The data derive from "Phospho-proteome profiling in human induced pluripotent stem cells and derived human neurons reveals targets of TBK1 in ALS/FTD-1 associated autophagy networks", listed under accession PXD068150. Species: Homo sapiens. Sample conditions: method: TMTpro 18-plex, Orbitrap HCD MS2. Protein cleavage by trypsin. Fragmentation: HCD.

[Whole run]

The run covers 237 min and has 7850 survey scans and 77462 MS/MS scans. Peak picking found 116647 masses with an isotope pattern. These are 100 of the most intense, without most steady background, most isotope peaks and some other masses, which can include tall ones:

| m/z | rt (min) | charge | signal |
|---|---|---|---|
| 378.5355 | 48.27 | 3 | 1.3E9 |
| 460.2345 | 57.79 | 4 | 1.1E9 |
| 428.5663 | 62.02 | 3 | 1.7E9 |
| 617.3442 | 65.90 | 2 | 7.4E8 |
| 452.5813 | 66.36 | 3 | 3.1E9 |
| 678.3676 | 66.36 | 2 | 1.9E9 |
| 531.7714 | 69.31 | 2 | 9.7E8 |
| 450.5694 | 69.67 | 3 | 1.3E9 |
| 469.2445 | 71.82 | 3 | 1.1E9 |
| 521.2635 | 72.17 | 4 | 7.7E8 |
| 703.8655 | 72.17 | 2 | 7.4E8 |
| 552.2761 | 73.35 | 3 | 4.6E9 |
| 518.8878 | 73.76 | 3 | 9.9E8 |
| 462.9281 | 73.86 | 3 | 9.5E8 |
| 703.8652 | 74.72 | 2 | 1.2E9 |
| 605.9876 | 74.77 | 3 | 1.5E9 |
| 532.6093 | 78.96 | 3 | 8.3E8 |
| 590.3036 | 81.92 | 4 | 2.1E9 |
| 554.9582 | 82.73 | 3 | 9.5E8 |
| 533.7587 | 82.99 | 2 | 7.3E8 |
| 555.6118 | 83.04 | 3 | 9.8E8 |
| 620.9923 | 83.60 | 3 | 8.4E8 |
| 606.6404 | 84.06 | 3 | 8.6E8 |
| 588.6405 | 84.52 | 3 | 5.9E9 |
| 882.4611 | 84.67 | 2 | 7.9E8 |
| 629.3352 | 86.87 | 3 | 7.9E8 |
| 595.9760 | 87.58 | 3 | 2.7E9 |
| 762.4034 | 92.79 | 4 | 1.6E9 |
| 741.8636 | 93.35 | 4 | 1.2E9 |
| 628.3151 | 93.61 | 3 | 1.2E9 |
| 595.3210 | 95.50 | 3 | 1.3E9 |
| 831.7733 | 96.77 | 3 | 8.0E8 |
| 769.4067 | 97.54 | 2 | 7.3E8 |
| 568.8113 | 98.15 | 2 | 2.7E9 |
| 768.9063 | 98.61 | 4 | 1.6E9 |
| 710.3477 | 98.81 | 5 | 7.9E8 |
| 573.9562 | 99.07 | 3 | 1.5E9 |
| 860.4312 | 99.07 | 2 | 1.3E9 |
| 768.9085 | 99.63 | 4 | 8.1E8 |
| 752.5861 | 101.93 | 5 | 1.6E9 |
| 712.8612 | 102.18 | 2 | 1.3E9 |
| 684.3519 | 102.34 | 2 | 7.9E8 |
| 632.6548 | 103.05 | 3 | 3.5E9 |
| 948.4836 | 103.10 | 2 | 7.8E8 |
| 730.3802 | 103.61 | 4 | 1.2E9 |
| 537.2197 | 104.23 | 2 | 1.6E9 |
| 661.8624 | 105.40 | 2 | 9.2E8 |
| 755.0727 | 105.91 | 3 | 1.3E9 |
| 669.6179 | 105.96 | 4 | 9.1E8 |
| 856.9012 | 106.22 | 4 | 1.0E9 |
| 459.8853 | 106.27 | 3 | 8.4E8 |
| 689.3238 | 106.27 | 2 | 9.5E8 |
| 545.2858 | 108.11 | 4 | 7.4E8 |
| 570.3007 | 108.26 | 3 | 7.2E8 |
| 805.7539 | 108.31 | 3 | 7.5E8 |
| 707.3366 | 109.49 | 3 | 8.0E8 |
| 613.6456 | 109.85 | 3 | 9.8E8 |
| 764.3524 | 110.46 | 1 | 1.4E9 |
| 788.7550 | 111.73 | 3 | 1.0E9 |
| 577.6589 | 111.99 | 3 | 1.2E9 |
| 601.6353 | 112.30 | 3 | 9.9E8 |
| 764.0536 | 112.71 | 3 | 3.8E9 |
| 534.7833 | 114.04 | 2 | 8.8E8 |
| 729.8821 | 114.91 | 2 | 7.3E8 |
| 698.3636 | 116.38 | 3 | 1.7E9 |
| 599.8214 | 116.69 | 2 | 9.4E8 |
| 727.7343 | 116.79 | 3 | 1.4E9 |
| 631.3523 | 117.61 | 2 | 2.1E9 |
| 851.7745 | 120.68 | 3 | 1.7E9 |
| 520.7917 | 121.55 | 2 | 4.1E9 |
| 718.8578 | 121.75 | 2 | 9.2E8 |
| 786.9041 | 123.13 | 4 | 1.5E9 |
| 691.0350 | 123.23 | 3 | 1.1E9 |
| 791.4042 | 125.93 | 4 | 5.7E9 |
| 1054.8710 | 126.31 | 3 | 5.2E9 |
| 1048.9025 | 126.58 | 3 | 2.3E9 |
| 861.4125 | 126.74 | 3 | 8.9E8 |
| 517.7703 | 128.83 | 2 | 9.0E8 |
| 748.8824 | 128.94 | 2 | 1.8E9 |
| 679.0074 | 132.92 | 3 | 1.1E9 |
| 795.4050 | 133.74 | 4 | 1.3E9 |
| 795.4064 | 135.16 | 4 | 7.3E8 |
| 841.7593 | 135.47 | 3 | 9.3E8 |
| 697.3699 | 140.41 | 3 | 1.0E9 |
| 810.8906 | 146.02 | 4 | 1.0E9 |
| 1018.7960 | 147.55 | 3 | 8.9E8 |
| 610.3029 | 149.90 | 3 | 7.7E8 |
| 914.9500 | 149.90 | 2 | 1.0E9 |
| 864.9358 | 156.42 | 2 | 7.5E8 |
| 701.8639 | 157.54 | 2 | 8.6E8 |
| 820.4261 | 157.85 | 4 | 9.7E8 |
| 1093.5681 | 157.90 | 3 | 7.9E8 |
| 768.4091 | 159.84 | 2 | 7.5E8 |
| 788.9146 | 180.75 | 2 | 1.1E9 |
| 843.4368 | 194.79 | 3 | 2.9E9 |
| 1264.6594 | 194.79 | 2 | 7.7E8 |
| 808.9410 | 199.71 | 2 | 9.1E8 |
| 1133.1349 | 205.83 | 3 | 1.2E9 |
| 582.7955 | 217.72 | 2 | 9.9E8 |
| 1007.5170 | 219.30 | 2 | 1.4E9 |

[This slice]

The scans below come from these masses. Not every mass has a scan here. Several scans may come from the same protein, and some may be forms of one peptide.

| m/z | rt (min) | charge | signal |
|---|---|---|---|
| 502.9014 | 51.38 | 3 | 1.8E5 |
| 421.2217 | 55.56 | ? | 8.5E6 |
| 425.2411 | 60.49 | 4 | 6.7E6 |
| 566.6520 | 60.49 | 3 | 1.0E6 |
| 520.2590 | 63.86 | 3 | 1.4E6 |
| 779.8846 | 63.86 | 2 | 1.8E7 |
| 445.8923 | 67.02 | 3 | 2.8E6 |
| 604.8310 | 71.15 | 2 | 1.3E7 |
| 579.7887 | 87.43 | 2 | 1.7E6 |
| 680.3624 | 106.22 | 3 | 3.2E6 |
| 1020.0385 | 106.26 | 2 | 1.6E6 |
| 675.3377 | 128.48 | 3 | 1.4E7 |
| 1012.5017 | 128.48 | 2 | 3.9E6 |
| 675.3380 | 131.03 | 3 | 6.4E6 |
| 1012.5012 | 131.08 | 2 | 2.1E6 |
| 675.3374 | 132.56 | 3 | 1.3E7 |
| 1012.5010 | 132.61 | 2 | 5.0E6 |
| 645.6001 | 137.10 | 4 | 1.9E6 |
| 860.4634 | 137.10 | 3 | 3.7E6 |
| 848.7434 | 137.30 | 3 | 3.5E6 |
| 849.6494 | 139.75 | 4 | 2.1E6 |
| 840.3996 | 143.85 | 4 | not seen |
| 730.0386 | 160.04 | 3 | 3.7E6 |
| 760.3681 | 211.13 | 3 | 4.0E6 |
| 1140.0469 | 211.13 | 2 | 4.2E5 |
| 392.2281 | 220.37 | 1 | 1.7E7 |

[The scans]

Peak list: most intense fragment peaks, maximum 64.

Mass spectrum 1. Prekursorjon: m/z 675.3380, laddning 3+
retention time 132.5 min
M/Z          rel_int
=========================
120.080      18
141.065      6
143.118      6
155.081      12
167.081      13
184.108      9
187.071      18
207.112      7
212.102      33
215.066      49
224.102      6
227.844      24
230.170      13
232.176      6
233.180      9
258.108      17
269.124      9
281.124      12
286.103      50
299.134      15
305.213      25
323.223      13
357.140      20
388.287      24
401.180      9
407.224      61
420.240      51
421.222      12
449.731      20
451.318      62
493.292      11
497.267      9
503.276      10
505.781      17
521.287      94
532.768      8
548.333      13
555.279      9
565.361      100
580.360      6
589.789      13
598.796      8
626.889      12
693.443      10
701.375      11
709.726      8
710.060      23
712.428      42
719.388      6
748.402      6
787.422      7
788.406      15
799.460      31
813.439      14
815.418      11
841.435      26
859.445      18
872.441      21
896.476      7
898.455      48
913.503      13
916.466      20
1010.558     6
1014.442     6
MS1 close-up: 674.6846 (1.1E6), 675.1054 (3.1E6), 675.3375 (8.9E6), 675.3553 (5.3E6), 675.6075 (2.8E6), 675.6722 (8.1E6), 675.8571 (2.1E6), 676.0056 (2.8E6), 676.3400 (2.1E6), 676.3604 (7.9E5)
Possible peptides:
1. (tmtpro)-DTPTS(ph)AGPNSFNK(tmtpro) (prob. 95%)
What each peak is: F immonium 120.080; int(GP) 155.081; int(PN-CO) 184.108; int(PN) 212.102; int(GPN) 269.124; int(PNS-H2O) 281.124; int(PNS) 299.134; whole tag 305.213; b1 420.240; y1 451.318; a2 493.292; y6-NH3++ 497.267; b2-H2O 503.276; y6++ 505.781; b2 521.287; y2-NH3 548.333; y2 565.361; b4-H2O 701.375; y3 712.428; b4 719.388; b5-H3PO4 788.406; y4 799.460; b6-H3PO4 859.445; y5-NH3 896.476; y5 913.503; b7-H3PO4 916.466; y6 1010.558; b7 1014.442

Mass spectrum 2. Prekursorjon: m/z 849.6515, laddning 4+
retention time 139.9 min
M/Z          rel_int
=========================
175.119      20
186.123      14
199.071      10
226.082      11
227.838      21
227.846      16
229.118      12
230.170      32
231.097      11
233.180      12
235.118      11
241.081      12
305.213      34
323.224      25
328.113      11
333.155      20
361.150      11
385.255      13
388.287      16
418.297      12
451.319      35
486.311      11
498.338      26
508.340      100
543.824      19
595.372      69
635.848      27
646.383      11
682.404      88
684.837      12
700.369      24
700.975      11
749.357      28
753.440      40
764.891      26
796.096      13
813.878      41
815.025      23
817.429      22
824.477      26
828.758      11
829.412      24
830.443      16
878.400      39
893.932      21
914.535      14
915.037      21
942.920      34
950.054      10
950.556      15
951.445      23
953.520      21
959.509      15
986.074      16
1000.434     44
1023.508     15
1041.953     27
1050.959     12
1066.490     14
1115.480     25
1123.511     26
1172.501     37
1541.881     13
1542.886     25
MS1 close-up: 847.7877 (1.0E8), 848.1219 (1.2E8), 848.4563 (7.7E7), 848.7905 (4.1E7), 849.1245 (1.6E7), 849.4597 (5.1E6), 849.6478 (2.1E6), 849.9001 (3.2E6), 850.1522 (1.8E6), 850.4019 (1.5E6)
Possible peptides:
1. (tmtpro)-SK(tmtpro)FDS(ph)DEEEEDTENVEAASSGK(tmtpro) (prob. 95%)
What each peak is: int(VE) 229.118; int(TE) 231.097; whole tag 305.213; y1 451.319; b3++ 486.311; y2 508.340; b4++ 543.824; y3 595.372; b6-H3PO4++ 635.848; y4 682.404; b6++ 684.837; b7-H3PO4++ 700.369; b7++ 749.357; y5 753.440; b8-H3PO4++ 764.891; b8++ 813.878; y6 824.477; b9-H3PO4++ 829.412; b9++ 878.400; b10-H3PO4++ 893.932; b10++ 942.920; b11-H3PO4++ 951.445; y7 953.520; b11++ 1000.434; b12-H2O++ 1041.953; b12++ 1050.959; b13-H3PO4++ 1066.490; b13++ 1115.480; b14-H3PO4++ 1123.511; b14++ 1172.501

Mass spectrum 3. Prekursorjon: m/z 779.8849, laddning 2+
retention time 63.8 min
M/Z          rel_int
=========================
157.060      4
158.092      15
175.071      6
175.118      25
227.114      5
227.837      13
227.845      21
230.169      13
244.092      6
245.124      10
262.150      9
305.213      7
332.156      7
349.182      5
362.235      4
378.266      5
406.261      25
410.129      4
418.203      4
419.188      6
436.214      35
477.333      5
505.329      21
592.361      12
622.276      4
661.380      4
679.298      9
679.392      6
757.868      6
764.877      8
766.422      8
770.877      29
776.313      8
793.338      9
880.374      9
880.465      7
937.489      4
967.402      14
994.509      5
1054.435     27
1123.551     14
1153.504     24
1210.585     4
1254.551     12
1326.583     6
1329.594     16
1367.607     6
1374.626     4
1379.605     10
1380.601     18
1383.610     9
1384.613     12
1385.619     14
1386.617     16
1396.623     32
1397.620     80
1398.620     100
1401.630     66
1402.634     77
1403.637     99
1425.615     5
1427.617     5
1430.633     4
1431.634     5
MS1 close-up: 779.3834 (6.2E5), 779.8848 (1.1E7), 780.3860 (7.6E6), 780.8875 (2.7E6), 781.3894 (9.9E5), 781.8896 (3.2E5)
Possible peptides:
1. (tmtpro)-TVSSSNGGESSSR (prob. 99%)
What each peak is: y1-NH3 158.092; y1 175.118; int(GGE) 244.092; y2-NH3 245.124; y2 262.150; whole tag 305.213; y3-NH3 332.156; y3 349.182; a1 378.266; b1 406.261; y4-H2O 418.203; y4-NH3 419.188; y4 436.214; a2 477.333; b2 505.329; b3 592.361; y6 622.276; b4-H2O 661.380; y7 679.298; b4 679.392; b5 766.422; precursor-H2O++ 770.877; y8-NH3 776.313; y8 793.338; y9 880.374; b6 880.465; b7 937.489; y10 967.402; b8 994.509; y11 1054.435; b9 1123.551; y12 1153.504; b10 1210.585; b12-NH3 1367.607

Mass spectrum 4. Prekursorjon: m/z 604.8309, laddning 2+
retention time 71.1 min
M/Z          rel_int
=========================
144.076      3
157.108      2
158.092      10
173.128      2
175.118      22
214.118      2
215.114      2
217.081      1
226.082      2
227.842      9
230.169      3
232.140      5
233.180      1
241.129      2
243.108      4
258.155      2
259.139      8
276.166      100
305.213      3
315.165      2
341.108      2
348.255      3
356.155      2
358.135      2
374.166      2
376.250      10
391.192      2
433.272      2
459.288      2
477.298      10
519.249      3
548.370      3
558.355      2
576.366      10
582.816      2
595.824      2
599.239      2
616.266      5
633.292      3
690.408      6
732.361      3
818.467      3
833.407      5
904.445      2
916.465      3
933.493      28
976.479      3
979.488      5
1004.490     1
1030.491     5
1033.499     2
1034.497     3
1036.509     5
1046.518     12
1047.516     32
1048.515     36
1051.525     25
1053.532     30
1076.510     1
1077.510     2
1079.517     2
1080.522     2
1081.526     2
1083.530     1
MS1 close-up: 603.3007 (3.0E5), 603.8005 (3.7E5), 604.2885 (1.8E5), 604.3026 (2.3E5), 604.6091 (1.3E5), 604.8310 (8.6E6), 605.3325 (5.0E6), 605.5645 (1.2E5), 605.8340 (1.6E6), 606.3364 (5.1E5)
Possible peptides:
1. (tmtpro)-ATVNQDTR (prob. 99%)
What each peak is: y1-H2O 157.108; y1-NH3 158.092; y1 175.118; int(VN) 214.118; int(NQ-CO) 215.114; int(DT) 217.081; int(NQ) 243.108; y2-H2O 258.155; y2-NH3 259.139; y2 276.166; whole tag 305.213; int(TVN) 315.165; a1 348.255; int(NQD) 358.135; y3-NH3 374.166; b1 376.250; y3 391.192; b2-H2O 459.288; b2 477.298; y4 519.249; a3 548.370; b3-H2O 558.355; b3 576.366; precursor-H2O++ 595.824; y5-NH3 616.266; y5 633.292; b4 690.408; y6 732.361; b5 818.467; y7 833.407; b6-NH3 916.465; b6 933.493

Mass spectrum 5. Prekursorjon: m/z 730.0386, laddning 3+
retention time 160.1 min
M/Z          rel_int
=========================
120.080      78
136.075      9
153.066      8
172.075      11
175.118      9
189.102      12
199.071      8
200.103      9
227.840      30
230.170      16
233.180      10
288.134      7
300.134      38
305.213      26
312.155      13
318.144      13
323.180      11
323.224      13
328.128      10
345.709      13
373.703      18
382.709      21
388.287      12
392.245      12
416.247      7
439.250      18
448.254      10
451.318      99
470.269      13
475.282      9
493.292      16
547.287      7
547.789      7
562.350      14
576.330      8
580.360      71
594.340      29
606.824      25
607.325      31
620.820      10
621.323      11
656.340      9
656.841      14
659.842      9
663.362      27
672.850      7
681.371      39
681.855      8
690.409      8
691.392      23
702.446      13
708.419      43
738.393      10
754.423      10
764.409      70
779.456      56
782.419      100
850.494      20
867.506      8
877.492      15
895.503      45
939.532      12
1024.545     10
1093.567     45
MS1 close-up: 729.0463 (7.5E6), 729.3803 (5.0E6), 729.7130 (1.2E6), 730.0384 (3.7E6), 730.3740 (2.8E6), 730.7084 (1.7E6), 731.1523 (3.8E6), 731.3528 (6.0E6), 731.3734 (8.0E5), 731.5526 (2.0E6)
Possible peptides:
1. (tmtpro)-STTSTIES(ph)FAAQEK(tmtpro) (prob. 99%)
What each peak is: F immonium 120.080; int(AQ) 200.103; whole tag 305.213; y3-H2O++ 345.709; b1 392.245; y1 451.318; b2-H2O 475.282; b2 493.292; y2-H2O 562.350; b3-H2O 576.330; y2 580.360; b3 594.340; b4-H2O 663.362; b4 681.371; y3-H2O 690.409; y3-NH3 691.392; y3 708.419; a5 754.423; b5-H2O 764.409; y4 779.456; b5 782.419; y5 850.494; a6 867.506; b6-H2O 877.492; b6 895.503; b7 1024.545; b8-H3PO4 1093.567

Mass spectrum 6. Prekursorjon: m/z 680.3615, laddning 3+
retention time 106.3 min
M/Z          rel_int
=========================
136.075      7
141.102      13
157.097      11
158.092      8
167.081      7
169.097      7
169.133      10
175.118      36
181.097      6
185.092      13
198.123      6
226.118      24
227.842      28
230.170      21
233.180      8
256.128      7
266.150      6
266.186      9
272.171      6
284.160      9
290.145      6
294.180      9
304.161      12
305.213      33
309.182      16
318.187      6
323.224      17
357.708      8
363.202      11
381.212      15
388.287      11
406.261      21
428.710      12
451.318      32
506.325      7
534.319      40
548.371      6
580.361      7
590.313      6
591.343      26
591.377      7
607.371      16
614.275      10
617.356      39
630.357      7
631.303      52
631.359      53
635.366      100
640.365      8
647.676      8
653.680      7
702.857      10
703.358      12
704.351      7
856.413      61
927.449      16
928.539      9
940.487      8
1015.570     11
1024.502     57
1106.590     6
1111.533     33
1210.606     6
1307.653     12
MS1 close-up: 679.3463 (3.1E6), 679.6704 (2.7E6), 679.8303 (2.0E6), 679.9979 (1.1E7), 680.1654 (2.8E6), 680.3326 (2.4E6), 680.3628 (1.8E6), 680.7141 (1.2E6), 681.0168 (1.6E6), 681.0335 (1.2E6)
Possible peptides:
1. (tmtpro)-TQTPPVSPAPQPTEER (prob. 99%)
What each peak is: int(PA-CO) 141.102; int(SP-CO) 157.097; y1-NH3 158.092; int(SP-H2O) 167.081; int(PA) 169.097; y1 175.118; int(SP) 185.092; int(PQ-CO) 198.123; int(PQ) 226.118; int(SPA) 256.128; int(PAP) 266.150; int(PVS) 284.160; int(PPV) 294.180; y2 304.161; whole tag 305.213; int(PPVS) 381.212; b1 406.261; y7++ 428.710; a2 506.325; b2 534.319; a3 607.371; y5-NH3 614.275; b3-H2O 617.356; y5 631.303; b3 635.366; y13++ 702.857; y13++ isotope 703.358; y7 856.413; y8 927.449; b6 928.539; b7 1015.570; y9 1024.502; y10 1111.533; y11 1210.606; y12 1307.653

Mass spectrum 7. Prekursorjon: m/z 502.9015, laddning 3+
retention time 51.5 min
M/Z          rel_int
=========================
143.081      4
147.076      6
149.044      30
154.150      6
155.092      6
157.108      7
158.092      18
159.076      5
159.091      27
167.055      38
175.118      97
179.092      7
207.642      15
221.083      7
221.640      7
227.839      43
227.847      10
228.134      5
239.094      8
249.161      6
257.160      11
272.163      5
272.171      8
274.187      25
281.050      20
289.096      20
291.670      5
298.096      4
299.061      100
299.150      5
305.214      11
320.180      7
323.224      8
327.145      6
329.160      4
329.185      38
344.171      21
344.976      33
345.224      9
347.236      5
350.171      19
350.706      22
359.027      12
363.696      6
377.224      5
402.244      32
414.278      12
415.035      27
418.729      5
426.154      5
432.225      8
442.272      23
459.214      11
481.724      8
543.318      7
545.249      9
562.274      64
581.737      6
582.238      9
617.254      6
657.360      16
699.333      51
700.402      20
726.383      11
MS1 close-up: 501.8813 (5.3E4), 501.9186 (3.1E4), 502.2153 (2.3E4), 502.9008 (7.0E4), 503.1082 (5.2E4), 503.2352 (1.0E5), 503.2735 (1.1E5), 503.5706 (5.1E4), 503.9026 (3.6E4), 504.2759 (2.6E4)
Possible peptides:
1. (tmtpro)-HTGGC(triox)HC(cam)GAVR (prob. 90%)
What each peak is: y1-H2O 157.108; y1-NH3 158.092; int(TG) 159.076; y1 175.118; b1++ 221.640; int(GAV) 228.134; y2-NH3 257.160; b2++ 272.163; y2 274.187; int(C(cam)GA) 289.096; b3-H2O++ 291.670; int(HC(cam)) 298.096; whole tag 305.214; b4-H2O++ 320.180; b4++ 329.185; y3 345.224; y6++ 350.171; y4 402.244; a1 414.278; int(HC(cam)GA) 426.154; b1 442.272; b2 543.318; y5-NH3 545.249; y5 562.274; b8++ 581.737; b8++ isotope 582.238; b9++ 617.254; b4 657.360; y6 699.333

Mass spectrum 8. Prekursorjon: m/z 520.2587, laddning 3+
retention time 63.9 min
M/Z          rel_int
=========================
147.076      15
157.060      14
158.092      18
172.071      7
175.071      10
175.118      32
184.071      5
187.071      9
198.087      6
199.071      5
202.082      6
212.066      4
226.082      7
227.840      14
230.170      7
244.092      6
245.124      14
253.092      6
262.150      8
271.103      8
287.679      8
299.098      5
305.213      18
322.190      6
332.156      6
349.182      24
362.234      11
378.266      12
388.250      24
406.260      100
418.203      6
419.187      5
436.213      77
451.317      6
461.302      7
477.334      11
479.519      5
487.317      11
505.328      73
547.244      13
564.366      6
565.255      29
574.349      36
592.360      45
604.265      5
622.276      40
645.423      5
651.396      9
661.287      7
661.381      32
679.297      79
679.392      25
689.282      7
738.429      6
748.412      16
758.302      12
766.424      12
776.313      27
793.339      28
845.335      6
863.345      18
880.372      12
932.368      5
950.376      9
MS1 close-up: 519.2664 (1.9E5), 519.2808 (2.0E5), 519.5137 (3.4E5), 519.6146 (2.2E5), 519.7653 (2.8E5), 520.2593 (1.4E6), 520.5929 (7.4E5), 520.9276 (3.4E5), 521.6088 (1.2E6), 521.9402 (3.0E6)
Same neutral mass as scan 3, at another charge and at about the same time. The peaks in common include scan 3's y1, y2, y3, y4, y6, y7, y8 and y9.
Possible peptides:
1. (tmtpro)-TVSSSNGGESSSR (prob. 99%)
What each peak is: int(SS-CO) 147.076; int(SS-H2O) 157.060; y1-NH3 158.092; int(NG) 172.071; int(SS) 175.071; y1 175.118; int(SN-H2O) 184.071; int(GE) 187.071; int(SN) 202.082; int(GGE-H2O) 226.082; int(GGE) 244.092; y2-NH3 245.124; y2 262.150; whole tag 305.213; y3-NH3 332.156; y3 349.182; a1 378.266; b1 406.260; y4-H2O 418.203; y4-NH3 419.187; y4 436.213; a2 477.334; b2-H2O 487.317; b2 505.328; y5-H2O 547.244; a3 564.366; y5 565.255; b3-H2O 574.349; b3 592.360; y6-H2O 604.265; y6 622.276; a4 651.396; y7-H2O 661.287; b4-H2O 661.381; y7 679.297; b4 679.392; a5 738.429; b5-H2O 748.412; b5 766.424; y8-NH3 776.313; y8 793.339; y9-NH3 863.345; y9 880.372; y10-NH3 950.376

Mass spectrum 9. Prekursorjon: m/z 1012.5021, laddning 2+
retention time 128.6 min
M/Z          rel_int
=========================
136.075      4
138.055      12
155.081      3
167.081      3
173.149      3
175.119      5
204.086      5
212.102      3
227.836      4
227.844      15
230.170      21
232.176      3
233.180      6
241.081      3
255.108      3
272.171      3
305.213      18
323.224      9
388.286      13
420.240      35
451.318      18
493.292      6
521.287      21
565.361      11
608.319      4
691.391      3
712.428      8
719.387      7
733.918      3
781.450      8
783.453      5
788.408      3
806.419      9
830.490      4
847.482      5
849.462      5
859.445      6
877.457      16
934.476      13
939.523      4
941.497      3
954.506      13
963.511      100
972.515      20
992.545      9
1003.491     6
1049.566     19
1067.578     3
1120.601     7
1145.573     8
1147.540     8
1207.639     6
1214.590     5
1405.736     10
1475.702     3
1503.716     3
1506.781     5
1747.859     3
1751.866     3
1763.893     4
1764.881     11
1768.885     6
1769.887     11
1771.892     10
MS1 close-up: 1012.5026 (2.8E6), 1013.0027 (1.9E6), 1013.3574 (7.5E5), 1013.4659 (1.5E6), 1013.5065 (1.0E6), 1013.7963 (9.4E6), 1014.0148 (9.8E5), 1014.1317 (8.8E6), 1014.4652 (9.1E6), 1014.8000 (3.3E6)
The same neutral mass as scan 1, at another charge, but 4 min earlier. A modification may sit on another residue here, which would move the fragments between the two sites. Recurring here: that scan's b1, b2, b4, y1, y2 and y3.
Possible peptides:
1. (tmtpro)-DTPTSAGPNS(ph)FNK(tmtpro) (prob. 99%)
What each peak is: int(GP) 155.081; int(PN) 212.102; whole tag 305.213; b1 420.240; y1 451.318; a2 493.292; b2 521.287; y2 565.361; a4 691.391; y3 712.428; b4 719.387; y4-H3PO4 781.450; b5-H2O 788.408; b5 806.419; a6 849.462; b6-H2O 859.445; b6 877.457; b7 934.476; precursor-H3PO4++ 963.511; y6-H3PO4 992.545; precursor-H2O++ 1003.491; y7-H3PO4 1049.566; y8-H3PO4 1120.601; b9 1145.573; y7 1147.540; y9-H3PO4 1207.639; b10-H3PO4 1214.590; y11-H3PO4 1405.736; b12-H3PO4 1475.702; y11 1503.716; y12-H3PO4 1506.781

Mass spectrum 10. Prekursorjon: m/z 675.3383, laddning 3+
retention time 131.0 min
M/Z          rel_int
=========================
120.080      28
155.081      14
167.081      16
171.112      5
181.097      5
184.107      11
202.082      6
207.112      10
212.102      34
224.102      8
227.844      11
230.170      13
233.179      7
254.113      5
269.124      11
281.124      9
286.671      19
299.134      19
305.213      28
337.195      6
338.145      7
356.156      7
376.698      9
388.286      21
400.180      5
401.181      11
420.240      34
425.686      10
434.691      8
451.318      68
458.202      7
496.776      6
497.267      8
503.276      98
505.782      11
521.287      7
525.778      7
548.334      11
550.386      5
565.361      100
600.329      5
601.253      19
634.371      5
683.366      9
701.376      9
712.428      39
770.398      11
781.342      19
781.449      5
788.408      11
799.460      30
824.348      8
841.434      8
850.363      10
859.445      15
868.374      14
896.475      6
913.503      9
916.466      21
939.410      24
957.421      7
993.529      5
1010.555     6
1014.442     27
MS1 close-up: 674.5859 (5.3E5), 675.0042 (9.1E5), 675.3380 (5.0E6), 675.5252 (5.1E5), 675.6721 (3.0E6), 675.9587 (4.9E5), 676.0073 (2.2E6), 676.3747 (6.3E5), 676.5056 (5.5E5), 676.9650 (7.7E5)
Same precursor as scan 1, but 2 min earlier. A modification may sit on another residue here, which would move the fragments between the two sites. Shared peaks include that scan's b7, y1, y2, y3, y4, y5, y6 and y6++.
Possible peptides:
1. (tmtpro)-DT(ph)PTSAGPNSFNK(tmtpro) (prob. 99%)
What each peak is: F immonium 120.080; int(GP) 155.081; int(PN-CO) 184.107; int(NS) 202.082; int(PN) 212.102; int(GPN) 269.124; int(PNS-H2O) 281.124; int(PNS) 299.134; whole tag 305.213; int(GPNS) 356.156; b1 420.240; y1 451.318; y6-H2O++ 496.776; y6-NH3++ 497.267; b2-H3PO4 503.276; y6++ 505.782; y7-NH3++ 525.778; y2-NH3 548.334; y2 565.361; b3-H3PO4 600.329; b2 601.253; b4-H3PO4 701.376; y3 712.428; b4-H2O 781.342; y4-H2O 781.449; b5-H3PO4 788.408; y4 799.460; b6-H3PO4 859.445; b5-H2O 868.374; y5-NH3 896.475; y5 913.503; b7-H3PO4 916.466; b6-H2O 939.410; b6 957.421; y6-NH3 993.529; y6 1010.555; b7 1014.442

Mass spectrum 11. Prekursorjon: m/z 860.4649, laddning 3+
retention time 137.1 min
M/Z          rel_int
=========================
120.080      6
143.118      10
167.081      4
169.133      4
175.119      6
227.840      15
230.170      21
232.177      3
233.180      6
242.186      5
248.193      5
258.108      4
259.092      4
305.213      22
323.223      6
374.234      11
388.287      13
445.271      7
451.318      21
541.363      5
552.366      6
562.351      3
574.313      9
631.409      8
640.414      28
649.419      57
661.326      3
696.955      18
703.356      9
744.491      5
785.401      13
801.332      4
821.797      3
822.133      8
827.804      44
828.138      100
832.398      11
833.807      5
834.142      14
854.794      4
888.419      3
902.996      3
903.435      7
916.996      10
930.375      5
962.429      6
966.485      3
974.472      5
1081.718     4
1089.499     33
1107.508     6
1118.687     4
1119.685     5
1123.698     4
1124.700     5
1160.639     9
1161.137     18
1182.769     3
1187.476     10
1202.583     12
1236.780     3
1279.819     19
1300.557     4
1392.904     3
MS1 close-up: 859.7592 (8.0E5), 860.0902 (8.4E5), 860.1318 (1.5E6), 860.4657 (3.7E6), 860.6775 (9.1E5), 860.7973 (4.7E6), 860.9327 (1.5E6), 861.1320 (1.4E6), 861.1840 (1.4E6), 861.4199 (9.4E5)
Possible peptides:
1. (tmtpro)-S(ph)AEEEAADLPTK(tmtpro)PTK(tmtpro) (prob. 99%)
What each peak is: int(AAD) 258.108; int(EE) 259.092; whole tag 305.213; b2-H3PO4 445.271; y1 451.318; y4++ 541.363; y2 552.366; b3-H3PO4 574.313; y3-H2O 631.409; y6++ 640.414; y3 649.419; y7++ 696.955; b4-H3PO4 703.356; int(LPTK(tmtpro)) 744.491; b4 801.332; precursor-H3PO4+++ 827.804; precursor-H3PO4+++ isotope 828.138; b5-H3PO4 832.398; precursor-NH3+++ 854.794; b6-H3PO4 903.435; b12-H3PO4++ 916.996; b5 930.375; b7-H3PO4 974.472; y4 1081.718; b8-H3PO4 1089.499; y5 1182.769; b8 1187.476; b9-H3PO4 1202.583; y6 1279.819; b9 1300.557; y7 1392.904

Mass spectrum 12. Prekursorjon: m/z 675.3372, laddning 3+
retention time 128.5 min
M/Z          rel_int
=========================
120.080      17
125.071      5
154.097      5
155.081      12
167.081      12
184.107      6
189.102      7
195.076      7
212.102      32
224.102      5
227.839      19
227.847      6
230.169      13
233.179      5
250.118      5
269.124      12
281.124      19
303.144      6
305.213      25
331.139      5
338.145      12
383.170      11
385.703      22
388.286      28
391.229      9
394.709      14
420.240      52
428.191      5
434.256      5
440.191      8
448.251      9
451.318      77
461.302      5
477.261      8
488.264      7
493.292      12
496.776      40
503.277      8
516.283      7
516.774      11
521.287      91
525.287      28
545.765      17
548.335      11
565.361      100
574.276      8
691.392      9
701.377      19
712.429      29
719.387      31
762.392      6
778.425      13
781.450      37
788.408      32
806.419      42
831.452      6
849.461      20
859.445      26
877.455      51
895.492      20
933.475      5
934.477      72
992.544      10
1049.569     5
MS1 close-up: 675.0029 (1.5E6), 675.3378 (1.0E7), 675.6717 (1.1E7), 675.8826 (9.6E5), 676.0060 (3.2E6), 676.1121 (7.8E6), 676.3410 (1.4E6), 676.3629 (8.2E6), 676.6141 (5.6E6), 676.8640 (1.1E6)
Same neutral mass as scan 9, in a different charge state and at about the same time. The peaks in common include scan 9's b2, b4, b5, b6, b7, y1, y2 and y3.
Possible peptides:
1. (tmtpro)-DTPTSAGPNS(ph)FNK(tmtpro) (prob. 99%)
What each peak is: F immonium 120.080; int(GP) 155.081; int(PN-CO) 184.107; int(PN) 212.102; int(GPN) 269.124; whole tag 305.213; y4-H3PO4++ 391.229; b1 420.240; y5-H3PO4++ 448.251; y1 451.318; a2 493.292; y6-H3PO4++ 496.776; b2-H2O 503.277; b2 521.287; y7-H3PO4++ 525.287; y6++ 545.765; y2-NH3 548.335; y2 565.361; y7++ 574.276; a4 691.392; b4-H2O 701.377; y3 712.429; b4 719.387; a5 778.425; y4-H3PO4 781.450; b5-H2O 788.408; b5 806.419; a6 849.461; b6-H2O 859.445; b6 877.455; y5-H3PO4 895.492; b7 934.477; y6-H3PO4 992.544; y7-H3PO4 1049.569

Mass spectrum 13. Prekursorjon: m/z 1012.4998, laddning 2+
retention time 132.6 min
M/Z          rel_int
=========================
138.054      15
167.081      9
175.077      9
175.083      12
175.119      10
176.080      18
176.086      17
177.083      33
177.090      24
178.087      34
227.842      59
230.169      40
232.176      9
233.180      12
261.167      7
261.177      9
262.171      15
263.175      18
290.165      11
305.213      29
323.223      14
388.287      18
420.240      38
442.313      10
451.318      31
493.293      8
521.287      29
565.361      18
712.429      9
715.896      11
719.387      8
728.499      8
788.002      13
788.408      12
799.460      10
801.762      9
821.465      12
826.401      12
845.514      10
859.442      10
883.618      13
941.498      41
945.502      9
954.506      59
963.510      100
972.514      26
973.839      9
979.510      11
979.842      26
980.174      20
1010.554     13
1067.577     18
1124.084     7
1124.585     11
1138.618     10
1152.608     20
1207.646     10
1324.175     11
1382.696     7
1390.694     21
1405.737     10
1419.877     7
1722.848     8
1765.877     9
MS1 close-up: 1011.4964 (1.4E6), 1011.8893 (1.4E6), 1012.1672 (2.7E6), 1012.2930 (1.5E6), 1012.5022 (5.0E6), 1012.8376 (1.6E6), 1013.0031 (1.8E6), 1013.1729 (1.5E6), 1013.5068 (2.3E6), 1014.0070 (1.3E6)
Same precursor as scan 9, but 4 min later. A modification may sit on another residue here, which would move the fragments between the two sites. Recurring here: that scan's b1, b2, b4, y1, y2 and y3.
Possible peptides:
1. (tmtpro)-DTPTS(ph)AGPNSFNK(tmtpro) (prob. 98%)
What each peak is: whole tag 305.213; b1 420.240; y1 451.318; a2 493.293; b2 521.287; y2 565.361; y3 712.429; b4 719.387; b5-H3PO4 788.408; y4 799.460; b6-H3PO4 859.442; precursor-H3PO4++ 963.510; y6 1010.554; y7 1067.577; y8 1138.618; y11-H3PO4 1405.737

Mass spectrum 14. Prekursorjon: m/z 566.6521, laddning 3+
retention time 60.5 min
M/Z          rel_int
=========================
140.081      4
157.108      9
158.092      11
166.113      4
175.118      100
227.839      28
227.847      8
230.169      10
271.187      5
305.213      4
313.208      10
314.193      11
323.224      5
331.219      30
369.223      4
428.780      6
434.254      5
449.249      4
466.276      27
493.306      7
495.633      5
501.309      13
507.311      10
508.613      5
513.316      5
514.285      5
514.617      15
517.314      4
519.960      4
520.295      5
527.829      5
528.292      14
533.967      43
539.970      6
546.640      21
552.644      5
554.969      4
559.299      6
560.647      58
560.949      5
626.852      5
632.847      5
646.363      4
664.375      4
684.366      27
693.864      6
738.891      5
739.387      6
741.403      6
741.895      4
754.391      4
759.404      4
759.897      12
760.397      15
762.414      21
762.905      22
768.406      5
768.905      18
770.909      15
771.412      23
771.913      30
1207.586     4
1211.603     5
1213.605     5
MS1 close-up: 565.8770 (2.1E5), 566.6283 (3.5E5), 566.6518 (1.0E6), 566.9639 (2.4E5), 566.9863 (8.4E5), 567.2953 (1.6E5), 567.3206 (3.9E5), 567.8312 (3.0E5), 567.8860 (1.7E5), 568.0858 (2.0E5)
Possible peptides:
1. (tmtpro)-EK(tmtpro)EQEDRR (prob. 95%)
What each peak is: y1-H2O 157.108; y1-NH3 158.092; y2++ 166.113; y1 175.118; whole tag 305.213; y2-H2O 313.208; y2-NH3 314.193; y2 331.219; b1 434.254; precursor-H2O+++ 560.647; b5++ 626.852; y7++ 632.847; b6++ 684.366; b7++ 762.414

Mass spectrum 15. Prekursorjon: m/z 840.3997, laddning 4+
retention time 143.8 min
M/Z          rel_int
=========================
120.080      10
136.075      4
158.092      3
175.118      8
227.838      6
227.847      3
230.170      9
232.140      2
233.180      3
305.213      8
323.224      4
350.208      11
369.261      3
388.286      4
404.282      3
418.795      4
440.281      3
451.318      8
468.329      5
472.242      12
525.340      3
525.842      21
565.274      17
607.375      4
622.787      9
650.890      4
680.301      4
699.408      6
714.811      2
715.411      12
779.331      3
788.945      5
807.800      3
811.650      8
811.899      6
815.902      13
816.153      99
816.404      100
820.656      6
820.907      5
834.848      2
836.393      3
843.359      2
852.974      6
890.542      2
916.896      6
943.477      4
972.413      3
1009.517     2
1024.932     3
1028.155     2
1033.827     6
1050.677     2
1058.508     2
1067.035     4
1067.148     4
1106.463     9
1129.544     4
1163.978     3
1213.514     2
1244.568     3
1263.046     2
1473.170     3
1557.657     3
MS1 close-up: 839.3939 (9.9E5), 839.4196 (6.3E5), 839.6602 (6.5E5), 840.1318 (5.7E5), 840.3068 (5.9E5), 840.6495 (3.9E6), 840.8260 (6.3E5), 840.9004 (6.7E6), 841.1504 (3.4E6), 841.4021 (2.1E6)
Possible peptides: no peptide assigned

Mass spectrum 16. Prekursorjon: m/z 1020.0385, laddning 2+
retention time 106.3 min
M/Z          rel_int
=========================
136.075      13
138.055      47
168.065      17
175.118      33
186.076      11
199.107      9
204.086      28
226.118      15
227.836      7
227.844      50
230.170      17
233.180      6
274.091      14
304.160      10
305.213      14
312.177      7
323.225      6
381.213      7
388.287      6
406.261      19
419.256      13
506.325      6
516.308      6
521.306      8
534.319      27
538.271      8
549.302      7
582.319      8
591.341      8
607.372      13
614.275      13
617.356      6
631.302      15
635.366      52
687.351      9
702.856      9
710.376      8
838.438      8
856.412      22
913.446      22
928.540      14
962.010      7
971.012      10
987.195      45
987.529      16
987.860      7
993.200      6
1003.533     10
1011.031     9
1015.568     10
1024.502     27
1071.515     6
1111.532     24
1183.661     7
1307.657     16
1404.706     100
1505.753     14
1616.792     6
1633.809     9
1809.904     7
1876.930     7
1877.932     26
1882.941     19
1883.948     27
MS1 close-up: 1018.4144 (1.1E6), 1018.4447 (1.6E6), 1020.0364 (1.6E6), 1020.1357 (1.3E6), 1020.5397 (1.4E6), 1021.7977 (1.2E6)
Same neutral mass as scan 6, in a different charge state and at about the same time. Recurring here: that scan's y1, y2, y5, y7, y9, y10, y12 and y13++.
Possible peptides:
1. (tmtpro)-TQTPPVSPAPQPTEER (prob. 99%)
What each peak is: y1 175.118; int(TP) 199.107; int(PQ) 226.118; y2 304.160; whole tag 305.213; int(PPVS) 381.213; b1 406.261; a2 506.325; b2-H2O 516.308; b2 534.319; int(PPVSPA) 549.302; a3 607.372; y5-NH3 614.275; b3-H2O 617.356; y5 631.302; b3 635.366; y13++ 702.856; y7 856.412; b6 928.540; precursor-H2O++ 1011.031; b7 1015.568; y9 1024.502; y10 1111.532; b9 1183.661; y12 1307.657; y13 1404.706; y14 1505.753; y15-NH3 1616.792; y15 1633.809

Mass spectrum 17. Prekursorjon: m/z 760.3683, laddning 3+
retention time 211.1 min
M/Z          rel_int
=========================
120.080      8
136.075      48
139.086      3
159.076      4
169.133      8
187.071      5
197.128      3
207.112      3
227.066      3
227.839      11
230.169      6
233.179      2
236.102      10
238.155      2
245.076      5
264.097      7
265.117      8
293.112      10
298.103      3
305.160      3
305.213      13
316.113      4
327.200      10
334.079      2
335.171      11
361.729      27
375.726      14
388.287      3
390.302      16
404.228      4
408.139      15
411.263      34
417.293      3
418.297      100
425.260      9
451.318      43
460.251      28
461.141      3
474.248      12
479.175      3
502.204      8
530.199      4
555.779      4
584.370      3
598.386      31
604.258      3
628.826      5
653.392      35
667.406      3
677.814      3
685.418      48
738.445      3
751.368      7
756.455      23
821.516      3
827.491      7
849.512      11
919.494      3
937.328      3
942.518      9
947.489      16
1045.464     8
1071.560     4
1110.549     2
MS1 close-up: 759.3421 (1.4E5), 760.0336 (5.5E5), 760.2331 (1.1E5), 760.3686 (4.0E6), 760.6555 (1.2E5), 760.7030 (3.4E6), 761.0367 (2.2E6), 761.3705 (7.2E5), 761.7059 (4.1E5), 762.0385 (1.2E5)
Possible peptides:
1. (tmtpro)-LPS(ph)S(ph)PVYEDAASFK(tmtpro) (prob. 99%)
What each peak is: F immonium 120.080; Y immonium 136.075; int(AS) 159.076; int(PV-CO) 169.133; int(DA) 187.071; int(PV) 197.128; int(ED-H2O) 227.066; int(ED) 245.076; int(YE-CO) 265.117; int(YE) 293.112; int(EDA-H2O) 298.103; whole tag 305.213; int(EDA) 316.113; a1 390.302; int(YED) 408.139; b1 418.297; y1 451.318; int(YEDA) 479.175; b3-H3PO4 584.370; y2 598.386; int(PVYED) 604.258; y3-H2O 667.406; y3 685.418; y4-H2O 738.445; b4-H3PO4 751.368; y4 756.455; y5 827.491; y6 942.518; b6-H3PO4 947.489; b6 1045.464; y7 1071.560; b7-H3PO4 1110.549

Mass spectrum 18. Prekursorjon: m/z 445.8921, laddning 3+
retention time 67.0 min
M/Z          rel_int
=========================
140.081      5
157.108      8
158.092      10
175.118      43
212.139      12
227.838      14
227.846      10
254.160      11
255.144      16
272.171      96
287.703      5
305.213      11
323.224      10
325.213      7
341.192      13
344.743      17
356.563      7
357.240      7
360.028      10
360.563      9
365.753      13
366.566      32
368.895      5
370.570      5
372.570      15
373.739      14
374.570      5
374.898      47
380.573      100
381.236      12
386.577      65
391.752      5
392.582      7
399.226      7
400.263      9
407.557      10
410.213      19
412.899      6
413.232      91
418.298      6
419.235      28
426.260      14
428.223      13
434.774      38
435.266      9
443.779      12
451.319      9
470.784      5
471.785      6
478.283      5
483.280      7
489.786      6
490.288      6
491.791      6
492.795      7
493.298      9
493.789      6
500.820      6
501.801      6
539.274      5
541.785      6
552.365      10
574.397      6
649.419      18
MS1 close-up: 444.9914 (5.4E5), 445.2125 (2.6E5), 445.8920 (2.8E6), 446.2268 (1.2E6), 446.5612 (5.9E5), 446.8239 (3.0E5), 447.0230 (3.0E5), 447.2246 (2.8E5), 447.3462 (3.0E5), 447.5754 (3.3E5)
Possible peptides:
1. (tmtpro)-LRRS(ph)S(ph)PR (prob. 99%)
What each peak is: y1-H2O 157.108; y1-NH3 158.092; y1 175.118; y2-H2O 254.160; y2-NH3 255.144; y2 272.171; b2++ 287.703; whole tag 305.213; y3-H3PO4 341.192; b3-NH3++ 357.240; b3++ 365.753; b4-H3PO4++ 400.263; precursor-H3PO4+++ 413.232; b1 418.298; b2 574.397

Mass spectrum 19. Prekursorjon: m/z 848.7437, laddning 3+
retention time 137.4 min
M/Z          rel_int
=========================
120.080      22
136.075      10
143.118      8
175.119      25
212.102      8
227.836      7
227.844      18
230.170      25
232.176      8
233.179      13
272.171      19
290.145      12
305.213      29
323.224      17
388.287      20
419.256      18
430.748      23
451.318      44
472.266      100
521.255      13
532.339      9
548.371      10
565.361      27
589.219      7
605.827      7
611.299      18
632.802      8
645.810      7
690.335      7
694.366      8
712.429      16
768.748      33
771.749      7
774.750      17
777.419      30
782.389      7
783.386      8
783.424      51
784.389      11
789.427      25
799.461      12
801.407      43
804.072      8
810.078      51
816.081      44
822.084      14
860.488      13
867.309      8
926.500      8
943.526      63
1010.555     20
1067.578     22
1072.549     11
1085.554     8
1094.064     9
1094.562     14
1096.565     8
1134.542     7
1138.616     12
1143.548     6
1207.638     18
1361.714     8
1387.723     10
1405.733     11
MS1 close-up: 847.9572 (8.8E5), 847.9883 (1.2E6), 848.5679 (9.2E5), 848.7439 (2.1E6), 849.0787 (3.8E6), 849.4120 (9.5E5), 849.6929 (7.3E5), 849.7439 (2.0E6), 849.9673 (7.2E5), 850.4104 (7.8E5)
Relative to scan 10, this peptide measures about 520.22 Da heavier. The peaks in common include that scan's y1, y2, y3, y4 and y6.
Possible peptides:
1. (tmtpro)-NIGRDT(ph)PT(ph)SAGPNSFNK(tmtpro) (prob. 65%)
2. (tmtpro)-NIGRDT(ph)PTS(ph)AGPNSFNK(tmtpro) (prob. 30%)
The doubt is over which residue is modified.
What each peak is for the first candidate: F immonium 120.080; int(PN) 212.102; whole tag 305.213; b1 419.256; b5++ 430.748; y1 451.318; b6-H3PO4++ 472.266; b6++ 521.255; b2 532.339; y2 565.361; b8-H3PO4++ 611.299; b10-H3PO4++ 690.335; y3 712.429; y4 799.461; precursor-H3PO4+++ 816.081; b5 860.488; b6-H3PO4 943.526; y6 1010.555; y7 1067.578; y8 1138.616; y9-H2O 1207.638; y11-H3PO4 1405.733

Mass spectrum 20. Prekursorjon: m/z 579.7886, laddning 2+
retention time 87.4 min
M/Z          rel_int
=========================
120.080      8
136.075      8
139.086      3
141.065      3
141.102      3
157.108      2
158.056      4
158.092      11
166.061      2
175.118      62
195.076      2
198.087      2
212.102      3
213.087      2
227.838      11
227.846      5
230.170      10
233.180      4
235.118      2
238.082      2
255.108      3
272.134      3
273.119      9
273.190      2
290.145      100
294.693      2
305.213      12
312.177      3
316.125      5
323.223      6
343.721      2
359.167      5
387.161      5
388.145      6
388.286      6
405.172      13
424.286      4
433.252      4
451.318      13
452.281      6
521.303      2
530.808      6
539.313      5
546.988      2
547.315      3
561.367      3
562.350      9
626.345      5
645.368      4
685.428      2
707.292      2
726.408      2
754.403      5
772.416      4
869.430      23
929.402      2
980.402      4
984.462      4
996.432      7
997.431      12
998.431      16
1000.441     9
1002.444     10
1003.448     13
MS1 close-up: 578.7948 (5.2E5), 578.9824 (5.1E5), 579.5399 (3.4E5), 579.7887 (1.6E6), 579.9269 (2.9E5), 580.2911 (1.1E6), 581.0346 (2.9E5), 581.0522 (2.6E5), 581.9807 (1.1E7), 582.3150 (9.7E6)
Possible peptides:
1. (tmtpro)-FSSQDDR (prob. 99%)
What each peak is: F immonium 120.080; y1-H2O 157.108; y1-NH3 158.092; y1 175.118; y2-H2O 272.134; y2-NH3 273.119; y2 290.145; whole tag 305.213; y3-H2O 387.161; y3-NH3 388.145; y3 405.172; a1 424.286; b1 452.281; b2-H2O 521.303; b2 539.313; b3 626.345; y6 707.292; a4 726.408; b4 754.403; b5 869.430; b6 984.462

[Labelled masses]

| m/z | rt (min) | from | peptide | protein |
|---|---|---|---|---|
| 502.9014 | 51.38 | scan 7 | (tmtpro)-HTGGC(triox)HC(cam)GAVR | CENPV (or a close relative) |
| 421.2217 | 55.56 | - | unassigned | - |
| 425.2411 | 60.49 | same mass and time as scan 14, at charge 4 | (tmtpro)-EK(tmtpro)EQEDRR | CTTN |
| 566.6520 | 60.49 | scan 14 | (tmtpro)-EK(tmtpro)EQEDRR | CTTN |
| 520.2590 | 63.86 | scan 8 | (tmtpro)-TVSSSNGGESSSR | PCNP |
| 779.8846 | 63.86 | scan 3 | (tmtpro)-TVSSSNGGESSSR | PCNP |
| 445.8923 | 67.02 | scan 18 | (tmtpro)-LRRS(ph)S(ph)PR | CENPV |
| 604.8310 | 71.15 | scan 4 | (tmtpro)-ATVNQDTR | DARS1 |
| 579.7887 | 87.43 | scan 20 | (tmtpro)-FSSQDDR | PNISR |
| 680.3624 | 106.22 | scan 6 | (tmtpro)-TQTPPVSPAPQPTEER | CTTN |
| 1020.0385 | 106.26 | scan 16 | (tmtpro)-TQTPPVSPAPQPTEER | CTTN |
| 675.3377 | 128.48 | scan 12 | (tmtpro)-DTPTSAGPNS(ph)FNK(tmtpro) | PCNP |
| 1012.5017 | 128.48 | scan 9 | (tmtpro)-DTPTSAGPNS(ph)FNK(tmtpro) | PCNP |
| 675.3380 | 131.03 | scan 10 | (tmtpro)-DT(ph)PTSAGPNSFNK(tmtpro) | PCNP |
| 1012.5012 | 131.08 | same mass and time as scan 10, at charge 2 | (tmtpro)-DT(ph)PTSAGPNSFNK(tmtpro) | PCNP |
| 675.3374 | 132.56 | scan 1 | (tmtpro)-DTPTS(ph)AGPNSFNK(tmtpro) | PCNP |
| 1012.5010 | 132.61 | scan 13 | (tmtpro)-DTPTS(ph)AGPNSFNK(tmtpro) | PCNP |
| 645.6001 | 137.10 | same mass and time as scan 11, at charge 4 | (tmtpro)-S(ph)AEEEAADLPTK(tmtpro)PTK(tmtpro) | PCNP |
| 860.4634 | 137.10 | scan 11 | (tmtpro)-S(ph)AEEEAADLPTK(tmtpro)PTK(tmtpro) | PCNP |
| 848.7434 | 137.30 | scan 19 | (tmtpro)-NIGRDT(ph)PT(ph)SAGPNSFNK(tmtpro) (site uncertain) | PCNP |
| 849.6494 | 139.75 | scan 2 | (tmtpro)-SK(tmtpro)FDS(ph)DEEEEDTENVEAASSGK(tmtpro) | PNISR |
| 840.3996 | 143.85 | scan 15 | unassigned | - |
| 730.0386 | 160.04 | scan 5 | (tmtpro)-STTSTIES(ph)FAAQEK(tmtpro) | LUC7L3 |
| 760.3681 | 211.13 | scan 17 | (tmtpro)-LPS(ph)S(ph)PVYEDAASFK(tmtpro) | CTTN |
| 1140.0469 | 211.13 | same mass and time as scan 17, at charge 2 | (tmtpro)-LPS(ph)S(ph)PVYEDAASFK(tmtpro) | CTTN |
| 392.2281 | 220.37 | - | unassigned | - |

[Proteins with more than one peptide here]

- Scans 1, 3, 8, 9, 10, 11, 12, 13 and 19: 4 peptides of PEST proteolytic signal-containing nuclear protein (PCNP, Q8WW12). These scans cover residues 35-47, 53-67 and 134-150 of its 178 residues.
- Scans 2 and 20: 2 peptides of Arginine/serine-rich protein PNISR (PNISR, Q8TF01). These scans cover residues 286-307 and 704-710 of its 805 residues.
- Scans 6, 14, 16 and 17: 3 peptides of Src substrate cortactin (CTTN, Q14247). These scans cover residues 360-367 and 399-428 of its 550 residues.
- Scans 7 and 18: 2 peptides of Centromere protein V (CENPV, Q7Z7K6). These scans cover residues 66-72 and 148-158 of its 275 residues. 1 of the peptides could also come from a close relative.